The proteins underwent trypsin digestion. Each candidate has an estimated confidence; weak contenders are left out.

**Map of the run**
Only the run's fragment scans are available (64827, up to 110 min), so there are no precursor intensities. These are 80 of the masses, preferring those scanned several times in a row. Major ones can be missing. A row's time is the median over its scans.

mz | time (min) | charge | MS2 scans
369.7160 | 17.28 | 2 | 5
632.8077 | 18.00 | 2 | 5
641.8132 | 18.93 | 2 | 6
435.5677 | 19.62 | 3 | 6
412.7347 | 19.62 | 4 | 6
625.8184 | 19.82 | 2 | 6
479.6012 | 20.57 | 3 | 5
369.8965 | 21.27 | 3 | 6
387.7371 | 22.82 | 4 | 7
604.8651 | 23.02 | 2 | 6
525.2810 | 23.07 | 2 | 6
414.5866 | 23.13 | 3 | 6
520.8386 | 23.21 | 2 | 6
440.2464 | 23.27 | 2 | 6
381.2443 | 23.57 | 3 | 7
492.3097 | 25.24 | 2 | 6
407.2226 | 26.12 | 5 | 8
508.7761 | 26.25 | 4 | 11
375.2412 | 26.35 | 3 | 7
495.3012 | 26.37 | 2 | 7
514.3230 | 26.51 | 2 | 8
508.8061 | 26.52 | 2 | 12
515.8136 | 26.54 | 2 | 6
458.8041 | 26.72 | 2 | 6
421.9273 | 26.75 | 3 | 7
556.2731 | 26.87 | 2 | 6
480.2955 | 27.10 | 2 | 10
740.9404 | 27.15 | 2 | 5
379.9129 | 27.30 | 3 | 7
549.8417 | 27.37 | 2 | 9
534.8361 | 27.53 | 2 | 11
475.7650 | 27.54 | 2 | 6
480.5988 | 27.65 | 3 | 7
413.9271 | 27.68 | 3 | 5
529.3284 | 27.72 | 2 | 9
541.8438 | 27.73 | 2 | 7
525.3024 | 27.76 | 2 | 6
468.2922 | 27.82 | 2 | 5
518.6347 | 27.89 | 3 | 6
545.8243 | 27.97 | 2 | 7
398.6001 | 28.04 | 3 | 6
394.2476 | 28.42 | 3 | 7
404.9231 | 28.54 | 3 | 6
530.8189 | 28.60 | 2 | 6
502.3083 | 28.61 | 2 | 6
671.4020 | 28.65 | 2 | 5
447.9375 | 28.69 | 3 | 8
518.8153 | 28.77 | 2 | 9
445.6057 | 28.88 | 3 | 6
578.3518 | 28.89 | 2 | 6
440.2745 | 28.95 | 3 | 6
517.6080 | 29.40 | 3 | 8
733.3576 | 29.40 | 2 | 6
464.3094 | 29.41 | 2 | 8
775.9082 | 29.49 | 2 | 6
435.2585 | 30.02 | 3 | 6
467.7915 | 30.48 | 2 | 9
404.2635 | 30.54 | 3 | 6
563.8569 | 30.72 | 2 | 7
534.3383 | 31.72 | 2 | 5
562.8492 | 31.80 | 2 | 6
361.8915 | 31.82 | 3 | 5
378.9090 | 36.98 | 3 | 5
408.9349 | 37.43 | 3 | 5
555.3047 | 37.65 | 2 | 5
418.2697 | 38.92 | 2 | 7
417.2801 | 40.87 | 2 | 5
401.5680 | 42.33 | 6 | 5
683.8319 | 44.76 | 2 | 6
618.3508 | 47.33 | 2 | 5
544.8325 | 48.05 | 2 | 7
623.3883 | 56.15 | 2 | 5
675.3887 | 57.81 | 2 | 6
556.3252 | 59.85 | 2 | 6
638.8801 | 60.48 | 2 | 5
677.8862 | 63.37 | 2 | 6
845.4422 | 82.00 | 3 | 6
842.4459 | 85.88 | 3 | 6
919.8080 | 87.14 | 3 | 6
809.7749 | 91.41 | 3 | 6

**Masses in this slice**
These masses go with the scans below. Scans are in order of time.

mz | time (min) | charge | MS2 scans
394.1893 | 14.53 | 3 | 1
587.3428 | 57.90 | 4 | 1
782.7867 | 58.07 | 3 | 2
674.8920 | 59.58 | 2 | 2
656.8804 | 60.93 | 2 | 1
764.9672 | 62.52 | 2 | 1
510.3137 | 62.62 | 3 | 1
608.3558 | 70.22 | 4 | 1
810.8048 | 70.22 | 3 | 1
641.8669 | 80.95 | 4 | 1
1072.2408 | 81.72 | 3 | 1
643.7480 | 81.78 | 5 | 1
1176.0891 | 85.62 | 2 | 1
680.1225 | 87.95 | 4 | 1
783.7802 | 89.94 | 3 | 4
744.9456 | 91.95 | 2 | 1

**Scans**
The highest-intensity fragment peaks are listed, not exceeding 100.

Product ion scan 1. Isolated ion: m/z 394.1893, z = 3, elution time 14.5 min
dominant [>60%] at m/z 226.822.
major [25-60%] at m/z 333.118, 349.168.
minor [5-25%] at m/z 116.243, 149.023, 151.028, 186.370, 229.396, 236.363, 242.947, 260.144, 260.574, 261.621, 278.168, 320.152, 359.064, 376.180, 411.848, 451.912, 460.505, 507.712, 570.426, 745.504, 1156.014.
Matched peaks: nothing assigned
Rank 1: no peptide assigned

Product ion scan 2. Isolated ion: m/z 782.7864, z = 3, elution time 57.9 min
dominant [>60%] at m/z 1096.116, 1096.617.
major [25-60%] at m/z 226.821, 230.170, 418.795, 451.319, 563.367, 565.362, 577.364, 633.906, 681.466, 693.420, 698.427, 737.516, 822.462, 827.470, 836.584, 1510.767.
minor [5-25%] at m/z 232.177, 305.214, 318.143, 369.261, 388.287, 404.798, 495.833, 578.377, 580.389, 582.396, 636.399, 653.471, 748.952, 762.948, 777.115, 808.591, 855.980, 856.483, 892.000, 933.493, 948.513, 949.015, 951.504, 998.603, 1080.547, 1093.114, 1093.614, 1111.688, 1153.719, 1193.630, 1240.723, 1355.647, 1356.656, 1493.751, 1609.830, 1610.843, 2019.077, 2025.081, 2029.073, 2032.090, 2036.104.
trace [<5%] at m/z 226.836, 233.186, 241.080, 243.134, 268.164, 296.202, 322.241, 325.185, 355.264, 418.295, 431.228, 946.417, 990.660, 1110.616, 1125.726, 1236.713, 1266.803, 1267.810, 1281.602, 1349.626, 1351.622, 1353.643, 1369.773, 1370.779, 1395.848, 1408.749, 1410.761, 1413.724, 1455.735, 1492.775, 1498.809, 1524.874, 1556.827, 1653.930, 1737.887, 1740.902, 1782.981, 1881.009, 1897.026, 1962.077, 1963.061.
Matched peaks: y1 451.319; y2 565.362; y3 636.399; y4 693.420; y5 822.462; y6 951.504; y7 1080.547; y8 1193.630; y10 1413.724; y11 1510.767; y12 1609.830; b1 737.516; b1²⁺ 369.261; b2 836.584; b2²⁺ 418.795; b4 990.660; b4²⁺ 495.833; b5 1153.719; b5²⁺ 577.364; b6 1266.803; b6²⁺ 633.906; b7 1395.848; b7²⁺ 698.427; b8²⁺ 762.948; b9 1653.930; b9²⁺ 827.470; b10²⁺ 855.980; b12²⁺ 948.513; y6-H2O 933.493; y11-NH3 1493.751; a2 808.591; a5 1125.726; prec-NH3³⁺ 777.115; int(LE) 243.134; int(PGY) 318.143; int(PGYL) 431.228; intact tag 305.214; b10²⁺ iso1 856.483; b12²⁺ iso1 949.015; b6 iso1 1267.810; y12 iso1 1610.843
Rank 1: (tmtpro)-K(tmtpro)VPGYLEEEGANK(tmtpro)
Confidence in the match: 0.99
Next best: none

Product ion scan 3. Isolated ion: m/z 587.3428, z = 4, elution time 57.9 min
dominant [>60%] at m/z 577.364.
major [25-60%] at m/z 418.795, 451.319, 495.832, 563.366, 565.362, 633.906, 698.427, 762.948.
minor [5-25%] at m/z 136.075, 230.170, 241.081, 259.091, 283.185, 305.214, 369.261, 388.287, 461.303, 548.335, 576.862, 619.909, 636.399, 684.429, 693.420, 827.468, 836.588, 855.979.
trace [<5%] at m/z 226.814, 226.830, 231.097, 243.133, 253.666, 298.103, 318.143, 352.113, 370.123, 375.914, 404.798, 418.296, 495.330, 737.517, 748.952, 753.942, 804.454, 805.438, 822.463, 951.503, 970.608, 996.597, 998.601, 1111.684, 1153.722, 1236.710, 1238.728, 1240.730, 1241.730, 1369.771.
Same neutral mass as scan 2, in a different charge state and at about the same time. Recurring here: that scan's b9²⁺, b10²⁺, y1, y2, y3, y4, y5 and y6.
Matched peaks: y1 451.319; y2 565.362; y2²⁺ 283.185; y3 636.399; y4 693.420; y5 822.463; y6 951.503; b1 737.517; b1²⁺ 369.261; b2 836.588; b2²⁺ 418.795; b4²⁺ 495.832; b5 1153.722; b5²⁺ 577.364; b6²⁺ 633.906; b7²⁺ 698.427; b8²⁺ 762.948; b9²⁺ 827.468; b10²⁺ 855.979; y2-NH3 548.335; y5-H2O 804.454; b8-H2O²⁺ 753.942; int(EE-CO) 231.097; int(EE-H2O) 241.081; int(LE) 243.133; int(EE) 259.091; int(PGY) 318.143; imm Y 136.075; intact tag 305.214
Rank 1: (tmtpro)-K(tmtpro)VPGYLEEEGANK(tmtpro)
Confidence in the match: 0.99
Next best: none

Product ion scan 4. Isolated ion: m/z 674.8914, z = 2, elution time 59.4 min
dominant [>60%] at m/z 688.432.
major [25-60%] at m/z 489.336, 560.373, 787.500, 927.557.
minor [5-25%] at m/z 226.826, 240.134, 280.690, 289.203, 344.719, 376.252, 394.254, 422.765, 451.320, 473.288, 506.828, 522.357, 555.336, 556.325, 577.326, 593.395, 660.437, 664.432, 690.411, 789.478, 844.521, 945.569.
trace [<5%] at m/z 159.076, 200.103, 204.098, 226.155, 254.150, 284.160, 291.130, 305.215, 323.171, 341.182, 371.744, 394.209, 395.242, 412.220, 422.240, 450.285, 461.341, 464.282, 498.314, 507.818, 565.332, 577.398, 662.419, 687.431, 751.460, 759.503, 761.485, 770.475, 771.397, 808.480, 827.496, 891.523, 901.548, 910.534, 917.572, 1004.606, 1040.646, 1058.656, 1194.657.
Matched peaks: y2 204.098; y3 291.130; b1 376.252; b2 489.336; b3 560.373; b4 688.432; b5 787.500; b6 844.521; b7 945.569; b8 1058.656; y8-H2O 771.397; b5-NH3 770.475; b6-NH3 827.496; b7-H2O 927.557; b8-H2O 1040.646; a2 461.341; a4 660.437; a5 759.503; a7 917.572; int(GT) 159.076; int(AQ) 200.103; intact tag 305.215
Rank 1: (tmtpro)-AIAQVGTISAN
Confidence in the match: 0.99
Next best: none

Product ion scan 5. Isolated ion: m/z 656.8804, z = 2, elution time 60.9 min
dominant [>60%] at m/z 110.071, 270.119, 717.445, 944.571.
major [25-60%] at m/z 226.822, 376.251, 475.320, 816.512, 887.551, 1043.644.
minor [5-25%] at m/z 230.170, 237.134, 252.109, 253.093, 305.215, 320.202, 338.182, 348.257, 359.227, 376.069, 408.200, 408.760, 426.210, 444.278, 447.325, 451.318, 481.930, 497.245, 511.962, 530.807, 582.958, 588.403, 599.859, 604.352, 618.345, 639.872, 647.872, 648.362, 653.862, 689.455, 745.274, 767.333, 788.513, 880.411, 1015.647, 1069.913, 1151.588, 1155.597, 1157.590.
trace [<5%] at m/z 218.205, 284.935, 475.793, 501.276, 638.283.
Matched peaks: y2 270.119; y4 426.210; y5 497.245; b1 376.251; b2 475.320; b3 588.403; b4 717.445; b5 816.512; b6 887.551; b7 944.571; b8 1043.644; y2-H2O 252.109; y2-NH3 253.093; y4-H2O 408.200; a1 348.257; a2 447.325; a4 689.455; a8 1015.647; prec-H2O²⁺ 647.872; prec-NH3²⁺ 648.362; int(VH) 237.134; imm H 110.071; intact tag 305.215
Rank 1: (tmtpro)-AVLEVAGVHN
Confidence in the match: 0.99
Next best: none

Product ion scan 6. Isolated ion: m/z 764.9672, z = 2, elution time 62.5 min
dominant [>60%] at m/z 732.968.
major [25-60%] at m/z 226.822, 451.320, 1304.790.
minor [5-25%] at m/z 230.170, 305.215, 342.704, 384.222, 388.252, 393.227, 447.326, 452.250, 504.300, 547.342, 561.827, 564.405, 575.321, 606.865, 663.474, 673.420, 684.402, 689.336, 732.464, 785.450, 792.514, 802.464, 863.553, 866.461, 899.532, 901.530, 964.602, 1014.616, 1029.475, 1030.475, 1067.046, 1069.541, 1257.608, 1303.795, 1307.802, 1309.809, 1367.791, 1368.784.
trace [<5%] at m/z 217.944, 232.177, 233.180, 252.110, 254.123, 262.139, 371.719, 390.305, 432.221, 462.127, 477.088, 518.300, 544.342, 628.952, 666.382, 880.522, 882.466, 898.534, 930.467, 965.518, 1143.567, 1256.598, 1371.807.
Matched peaks: y1 451.320; y2 564.405; y3 663.474; y4 792.514; y5 863.553; y6 964.602; b1 452.250; b3 666.382; b5 866.461; y4-NH3²⁺ 388.252; b4-CH4SO 673.420; b5-CH4SO 802.464; b6-CH4SO 901.530; b7-CH4SO 1014.616; prec-CH4SO²⁺ 732.968; intact tag 305.215
Rank 1: (tmtpro)-M(ox)ITAEVIK(tmtpro)
Confidence in the match: 0.99
Next best: none

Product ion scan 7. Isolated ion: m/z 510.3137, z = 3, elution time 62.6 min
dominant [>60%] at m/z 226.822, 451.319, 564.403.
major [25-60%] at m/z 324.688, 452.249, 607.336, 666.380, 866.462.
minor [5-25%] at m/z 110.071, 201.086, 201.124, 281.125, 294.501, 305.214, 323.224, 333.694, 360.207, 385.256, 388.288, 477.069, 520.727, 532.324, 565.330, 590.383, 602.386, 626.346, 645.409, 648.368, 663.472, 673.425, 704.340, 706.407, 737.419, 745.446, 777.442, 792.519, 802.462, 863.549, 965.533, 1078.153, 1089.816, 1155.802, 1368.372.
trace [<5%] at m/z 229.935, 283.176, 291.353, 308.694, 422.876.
The same neutral mass as scan 6, at another charge and at about the same time. The peaks in common include scan 6's b1, b3, b5, y1, y2, y3, y4 and y5.
Matched peaks: y1 451.319; y2 564.403; y3 663.472; y4 792.519; y5 863.549; b1 452.249; b2 565.330; b3 666.380; b4 737.419; b5 866.462; b6 965.533; b3-CH4SO 602.386; b3-H2O 648.368; b5-CH4SO 802.462; int(AE) 201.086; intact tag 305.214
Rank 1: (tmtpro)-M(ox)ITAEVIK(tmtpro)
Confidence in the match: 0.99
Next best: none

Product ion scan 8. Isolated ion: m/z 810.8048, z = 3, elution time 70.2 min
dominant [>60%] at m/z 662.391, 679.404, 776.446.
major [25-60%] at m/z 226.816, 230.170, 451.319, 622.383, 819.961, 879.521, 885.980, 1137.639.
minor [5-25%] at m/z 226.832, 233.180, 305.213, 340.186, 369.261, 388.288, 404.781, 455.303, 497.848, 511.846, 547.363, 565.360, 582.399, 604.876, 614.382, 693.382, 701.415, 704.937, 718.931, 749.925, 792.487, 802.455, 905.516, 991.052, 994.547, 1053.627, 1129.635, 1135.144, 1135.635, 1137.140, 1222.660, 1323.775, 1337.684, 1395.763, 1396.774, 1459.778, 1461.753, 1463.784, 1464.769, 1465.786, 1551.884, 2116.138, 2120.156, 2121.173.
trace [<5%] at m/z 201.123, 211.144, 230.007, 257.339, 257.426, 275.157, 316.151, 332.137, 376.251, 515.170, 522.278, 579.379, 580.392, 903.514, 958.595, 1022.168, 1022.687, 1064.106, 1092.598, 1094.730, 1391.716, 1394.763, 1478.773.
Matched peaks: y1 451.319; y2 565.360; y3 622.383; y4 679.404; y5 792.487; y6 879.521; y7 994.547; y9 1222.660; y10 1337.684; b1²⁺ 369.261; b2²⁺ 404.781; b3²⁺ 455.303; b4 1022.687; b4²⁺ 511.846; b5²⁺ 547.363; b6²⁺ 604.876; b7 1323.775; b7²⁺ 662.391; b8²⁺ 718.931; b9 1551.884; b9²⁺ 776.446; b10²⁺ 819.961; int(SL) 201.123; int(IDS) 316.151; intact tag 305.213
Rank 1: (tmtpro)-K(tmtpro)ATLADDIDSLGGNK(tmtpro)
Confidence in the match: 0.99
Next best: none

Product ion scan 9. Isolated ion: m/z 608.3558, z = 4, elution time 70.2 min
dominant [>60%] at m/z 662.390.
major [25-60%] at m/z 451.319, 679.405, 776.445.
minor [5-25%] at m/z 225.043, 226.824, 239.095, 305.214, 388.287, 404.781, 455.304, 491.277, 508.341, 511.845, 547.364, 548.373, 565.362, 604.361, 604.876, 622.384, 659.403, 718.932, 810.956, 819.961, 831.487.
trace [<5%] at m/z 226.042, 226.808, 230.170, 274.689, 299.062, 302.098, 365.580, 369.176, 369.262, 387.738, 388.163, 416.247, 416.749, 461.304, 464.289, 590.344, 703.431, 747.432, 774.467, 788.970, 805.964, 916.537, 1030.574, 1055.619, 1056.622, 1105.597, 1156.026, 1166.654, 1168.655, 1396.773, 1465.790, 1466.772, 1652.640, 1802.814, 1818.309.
The same neutral mass as scan 8, at another charge and at about the same time. Recurring here: that scan's b7²⁺, b8²⁺, b9²⁺, b10²⁺, y1, y2, y3 and y4.
Matched peaks: y1 451.319; y2 565.362; y3 622.384; y4 679.405; b1²⁺ 369.262; b2²⁺ 404.781; b3²⁺ 455.304; b4²⁺ 511.845; b5²⁺ 547.364; b6²⁺ 604.876; b7²⁺ 662.390; b8²⁺ 718.932; b9²⁺ 776.445; b10²⁺ 819.961; b10-H2O²⁺ 810.956; int(ADD) 302.098; intact tag 305.214
Rank 1: (tmtpro)-K(tmtpro)ATLADDIDSLGGNK(tmtpro)
Confidence in the match: 0.99
Next best: none

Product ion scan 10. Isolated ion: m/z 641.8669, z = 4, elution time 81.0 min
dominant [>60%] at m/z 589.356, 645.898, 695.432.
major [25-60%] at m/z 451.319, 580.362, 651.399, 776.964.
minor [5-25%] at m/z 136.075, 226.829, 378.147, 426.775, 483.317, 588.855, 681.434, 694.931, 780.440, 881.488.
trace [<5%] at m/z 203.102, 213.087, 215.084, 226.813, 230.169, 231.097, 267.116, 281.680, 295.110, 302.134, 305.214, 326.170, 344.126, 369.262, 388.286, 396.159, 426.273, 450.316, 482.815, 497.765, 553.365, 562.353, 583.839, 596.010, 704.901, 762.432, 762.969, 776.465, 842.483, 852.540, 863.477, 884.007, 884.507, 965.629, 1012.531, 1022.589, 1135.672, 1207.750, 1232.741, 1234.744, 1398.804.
Matched peaks: y1 451.319; y2 580.362; y3 651.399; y4 780.440; y5 881.488; y6 1012.531; b1²⁺ 369.262; b2 852.540; b2²⁺ 426.775; b3 965.629; b3²⁺ 483.317; b5²⁺ 589.356; b6²⁺ 645.898; b7²⁺ 695.432; b8²⁺ 776.964; b9²⁺ 842.483; y2-H2O 562.353; y2-H2O²⁺ 281.680; y4-H2O 762.432; y5-H2O 863.477; y6-H2O²⁺ 497.765; b10-H2O²⁺ 884.007; int(TE-CO) 203.102; int(PD) 213.087; int(TE) 231.097; int(YM-CO) 267.116; int(YM) 295.110; int(TEA) 302.134; int(DLP) 326.170; int(YMT-H2O) 378.147; int(YMT) 396.159; imm Y 136.075; intact tag 305.214
Rank 1: (tmtpro)-K(tmtpro)DLPDLVYMTEAEK(tmtpro)
Confidence in the match: 0.99
Next best: none

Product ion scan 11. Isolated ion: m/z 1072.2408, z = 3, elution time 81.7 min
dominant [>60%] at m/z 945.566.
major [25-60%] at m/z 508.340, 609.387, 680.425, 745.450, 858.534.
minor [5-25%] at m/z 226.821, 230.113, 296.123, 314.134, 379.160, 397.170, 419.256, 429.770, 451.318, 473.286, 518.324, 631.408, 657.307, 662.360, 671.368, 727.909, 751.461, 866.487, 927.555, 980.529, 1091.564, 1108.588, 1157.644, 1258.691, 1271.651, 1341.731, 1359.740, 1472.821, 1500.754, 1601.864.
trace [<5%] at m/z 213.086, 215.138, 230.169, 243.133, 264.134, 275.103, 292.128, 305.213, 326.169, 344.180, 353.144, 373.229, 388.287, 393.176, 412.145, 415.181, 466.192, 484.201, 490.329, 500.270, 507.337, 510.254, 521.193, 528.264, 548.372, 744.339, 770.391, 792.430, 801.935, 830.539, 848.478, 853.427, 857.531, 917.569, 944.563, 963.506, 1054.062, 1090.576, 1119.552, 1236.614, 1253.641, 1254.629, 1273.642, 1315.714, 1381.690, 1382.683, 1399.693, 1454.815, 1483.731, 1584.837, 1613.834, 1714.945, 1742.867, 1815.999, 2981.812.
Matched peaks: y1 451.318; y2 508.340; y3 609.387; y4 680.425; y5 751.461; y6 866.487; y7 980.529; y8 1108.588; y9 1271.651; y11 1500.754; y12 1613.834; y13 1742.867; b1 419.256; b2 518.324; b3 631.408; b4 745.450; b5 858.534; b6 945.566; b8 1157.644; b9 1258.691; b10 1359.740; b11 1472.821; b12 1601.864; b13 1714.945; b14 1815.999; y6-H2O 848.478; y7-NH3 963.506; y8-H2O 1090.576; y8-NH3 1091.564; y9-H2O 1253.641; y9-NH3 1254.629; y10-H2O 1381.690; y10-NH3 1382.683; y11-NH3 1483.731; b6-H2O 927.555; b10-H2O 1341.731; b11-H2O 1454.815; b12-NH3 1584.837; a2 490.329; a5 830.539; a6 917.569; int(PD) 213.086; int(TI) 215.138; int(TQ) 230.113; int(IE) 243.133; int(QY-CO) 264.134; int(QY) 292.128; int(PDT-H2O) 296.123; int(PDT) 314.134; int(TIE-H2O) 326.169; int(TIE) 344.180; int(TQY) 393.176; int(PDTT) 415.181; int(PDTTI) 528.264; int(PDTTIE) 657.307; intact tag 305.213
Rank 1: (tmtpro)-NVLNLSPDTTIEITQYQNDAATGK(tmtpro)
Confidence in the match: 0.99
Next best: none

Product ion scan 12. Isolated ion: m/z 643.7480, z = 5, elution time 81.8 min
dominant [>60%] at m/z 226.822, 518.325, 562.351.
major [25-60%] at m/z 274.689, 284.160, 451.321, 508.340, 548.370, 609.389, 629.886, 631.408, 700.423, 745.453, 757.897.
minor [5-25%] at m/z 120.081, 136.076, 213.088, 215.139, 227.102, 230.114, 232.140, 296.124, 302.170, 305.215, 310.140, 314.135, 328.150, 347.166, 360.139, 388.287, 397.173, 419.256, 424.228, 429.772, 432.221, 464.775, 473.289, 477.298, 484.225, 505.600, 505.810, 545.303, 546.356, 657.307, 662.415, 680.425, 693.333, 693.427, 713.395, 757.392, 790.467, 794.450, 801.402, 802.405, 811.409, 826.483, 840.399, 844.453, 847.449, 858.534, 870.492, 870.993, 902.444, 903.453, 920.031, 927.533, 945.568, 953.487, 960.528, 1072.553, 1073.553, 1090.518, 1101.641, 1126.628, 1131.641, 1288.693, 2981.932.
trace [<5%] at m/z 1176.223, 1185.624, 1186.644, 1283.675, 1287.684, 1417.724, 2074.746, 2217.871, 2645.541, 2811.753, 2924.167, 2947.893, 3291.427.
Same neutral mass as scan 11, in a different charge state and at about the same time. Shared peaks include scan 11's b3, b4, b5, b6, y1, y2, y3 and y4.
Matched peaks: y1 451.321; y2 508.340; y3 609.389; y4 680.425; b1 419.256; b2 518.325; b3 631.408; b4 745.453; b5 858.534; b6 945.568; y4-H2O 662.415; int(ATG) 230.114; int(PDT-H2O) 296.124; int(PDT) 314.135; int(PDTTIE) 657.307; imm Y 136.076; intact tag 305.215
Rank 1: (tmtpro)-NVLNLSPDTTIEITQYQNDAATGK(tmtpro)
Confidence in the match: 0.90
Next best: none

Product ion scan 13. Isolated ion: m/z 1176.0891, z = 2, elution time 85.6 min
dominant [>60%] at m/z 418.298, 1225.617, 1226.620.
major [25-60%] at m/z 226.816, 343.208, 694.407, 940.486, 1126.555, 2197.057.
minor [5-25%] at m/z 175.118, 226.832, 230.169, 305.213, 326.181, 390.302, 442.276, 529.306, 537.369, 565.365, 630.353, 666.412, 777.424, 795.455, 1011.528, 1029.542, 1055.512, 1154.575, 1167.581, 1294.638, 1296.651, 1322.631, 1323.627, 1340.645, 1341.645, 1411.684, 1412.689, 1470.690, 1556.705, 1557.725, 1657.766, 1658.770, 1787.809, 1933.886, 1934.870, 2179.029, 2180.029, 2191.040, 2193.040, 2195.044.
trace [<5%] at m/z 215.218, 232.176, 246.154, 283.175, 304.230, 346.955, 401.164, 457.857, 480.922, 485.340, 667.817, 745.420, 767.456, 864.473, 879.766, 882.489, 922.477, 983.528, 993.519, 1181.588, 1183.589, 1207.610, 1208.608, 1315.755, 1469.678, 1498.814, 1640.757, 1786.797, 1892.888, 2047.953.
Matched peaks: y1 175.118; y2 246.154; y3 343.208; y4 442.276; y5 529.306; y6 630.353; y7 777.424; y8 940.486; y9 1055.512; y11 1225.617; y12 1340.645; y13 1469.678; y14 1556.705; y15 1657.766; y16 1786.797; y17 1933.886; b1 418.298; b2 565.365; b3 694.407; b4 795.455; b5 882.489; b6 1011.528; b7 1126.555; b9 1296.651; b10 1411.684; y3-NH3 326.181; y8-H2O 922.477; y11-H2O 1207.610; y12-H2O 1322.631; y12-NH3 1323.627; b5-H2O 864.473; b6-H2O 993.519; b11-NH3 1557.725; a1 390.302; a2 537.369; a3 666.412; a4 767.456; a6 983.528; prec-NH3²⁺ 1167.581; int(N(deam)GLD) 401.164; intact tag 305.213; y11-H2O iso1 1208.608; y11 iso1 1226.620; y12 iso1 1341.645; b10 iso1 1412.689; y13 iso1 1470.690; y16 iso1 1787.809
Rank 1: (tmtpro)-LFETSEN(deam)GLDYFTSVPAR
Confidence in the match: 0.99
Next best: none

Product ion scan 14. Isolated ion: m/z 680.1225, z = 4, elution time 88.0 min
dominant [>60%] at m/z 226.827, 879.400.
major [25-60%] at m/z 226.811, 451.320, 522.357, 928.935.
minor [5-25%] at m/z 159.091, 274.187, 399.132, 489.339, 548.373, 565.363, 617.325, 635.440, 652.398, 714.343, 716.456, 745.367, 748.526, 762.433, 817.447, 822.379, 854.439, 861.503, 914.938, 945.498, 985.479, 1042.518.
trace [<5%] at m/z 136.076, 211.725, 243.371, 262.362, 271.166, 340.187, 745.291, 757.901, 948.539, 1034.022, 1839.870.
Matched peaks: y1 451.320; y2 522.357; y3 635.440; y4 748.526; b9²⁺ 714.343; b11²⁺ 822.379; b12²⁺ 879.400; b13²⁺ 928.935; b14²⁺ 985.479
Rank 1: (tmtpro)-FSDEEMREVTDNVLLIAK(tmtpro)
Confidence in the match: 0.90
Next best: none

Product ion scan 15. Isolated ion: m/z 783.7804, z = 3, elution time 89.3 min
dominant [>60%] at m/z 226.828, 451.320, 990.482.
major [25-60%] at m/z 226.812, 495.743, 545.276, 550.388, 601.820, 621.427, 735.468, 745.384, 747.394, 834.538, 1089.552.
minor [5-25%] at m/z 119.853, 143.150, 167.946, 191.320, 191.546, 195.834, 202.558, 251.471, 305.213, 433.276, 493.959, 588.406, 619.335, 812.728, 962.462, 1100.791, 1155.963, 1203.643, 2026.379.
Matched peaks: y1 451.320; y2 550.388; y3 621.427; y4 735.468; y5 834.538; b1 433.276; b3 619.335; b4 747.394; b7 990.482; b8 1089.552; intact tag 305.213
Rank 1: (tmtpro)-QAN(deam)QGGEVLAEIVNAVK(tmtpro)
Confidence in the match: 0.90
Next best: none

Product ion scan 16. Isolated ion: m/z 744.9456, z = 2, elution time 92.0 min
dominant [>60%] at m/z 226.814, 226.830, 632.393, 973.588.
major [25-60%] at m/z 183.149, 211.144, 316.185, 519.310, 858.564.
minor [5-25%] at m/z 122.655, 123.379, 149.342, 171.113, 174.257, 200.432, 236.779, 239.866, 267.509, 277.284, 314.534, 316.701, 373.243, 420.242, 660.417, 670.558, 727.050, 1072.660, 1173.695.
Matched peaks: y3 316.185; b1 420.242; b2 519.310; b3 632.393; b5 858.564; b6 973.588; b7 1072.660; b8 1173.695; int(PL-CO) 183.149; int(PL) 211.144
Rank 1: (tmtpro)-DVLLLDVTPLS
Confidence in the match: 0.99
Next best: none

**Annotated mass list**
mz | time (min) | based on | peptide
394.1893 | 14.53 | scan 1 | unknown
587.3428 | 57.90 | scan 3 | (tmtpro)-K(tmtpro)VPGYLEEEGANK(tmtpro)
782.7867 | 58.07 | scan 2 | (tmtpro)-K(tmtpro)VPGYLEEEGANK(tmtpro)
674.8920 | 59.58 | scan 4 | (tmtpro)-AIAQVGTISAN
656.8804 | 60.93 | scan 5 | (tmtpro)-AVLEVAGVHN
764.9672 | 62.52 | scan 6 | (tmtpro)-M(ox)ITAEVIK(tmtpro)
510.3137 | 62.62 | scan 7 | (tmtpro)-M(ox)ITAEVIK(tmtpro)
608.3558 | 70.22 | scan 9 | (tmtpro)-K(tmtpro)ATLADDIDSLGGNK(tmtpro)
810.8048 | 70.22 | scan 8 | (tmtpro)-K(tmtpro)ATLADDIDSLGGNK(tmtpro)
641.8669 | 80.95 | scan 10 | (tmtpro)-K(tmtpro)DLPDLVYMTEAEK(tmtpro)
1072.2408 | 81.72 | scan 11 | (tmtpro)-NVLNLSPDTTIEITQYQNDAATGK(tmtpro)
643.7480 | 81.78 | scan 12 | (tmtpro)-NVLNLSPDTTIEITQYQNDAATGK(tmtpro)
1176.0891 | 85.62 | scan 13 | (tmtpro)-LFETSEN(deam)GLDYFTSVPAR
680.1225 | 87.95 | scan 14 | (tmtpro)-FSDEEMREVTDNVLLIAK(tmtpro)
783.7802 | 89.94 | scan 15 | (tmtpro)-QAN(deam)QGGEVLAEIVNAVK(tmtpro)
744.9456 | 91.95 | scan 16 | (tmtpro)-DVLLLDVTPLS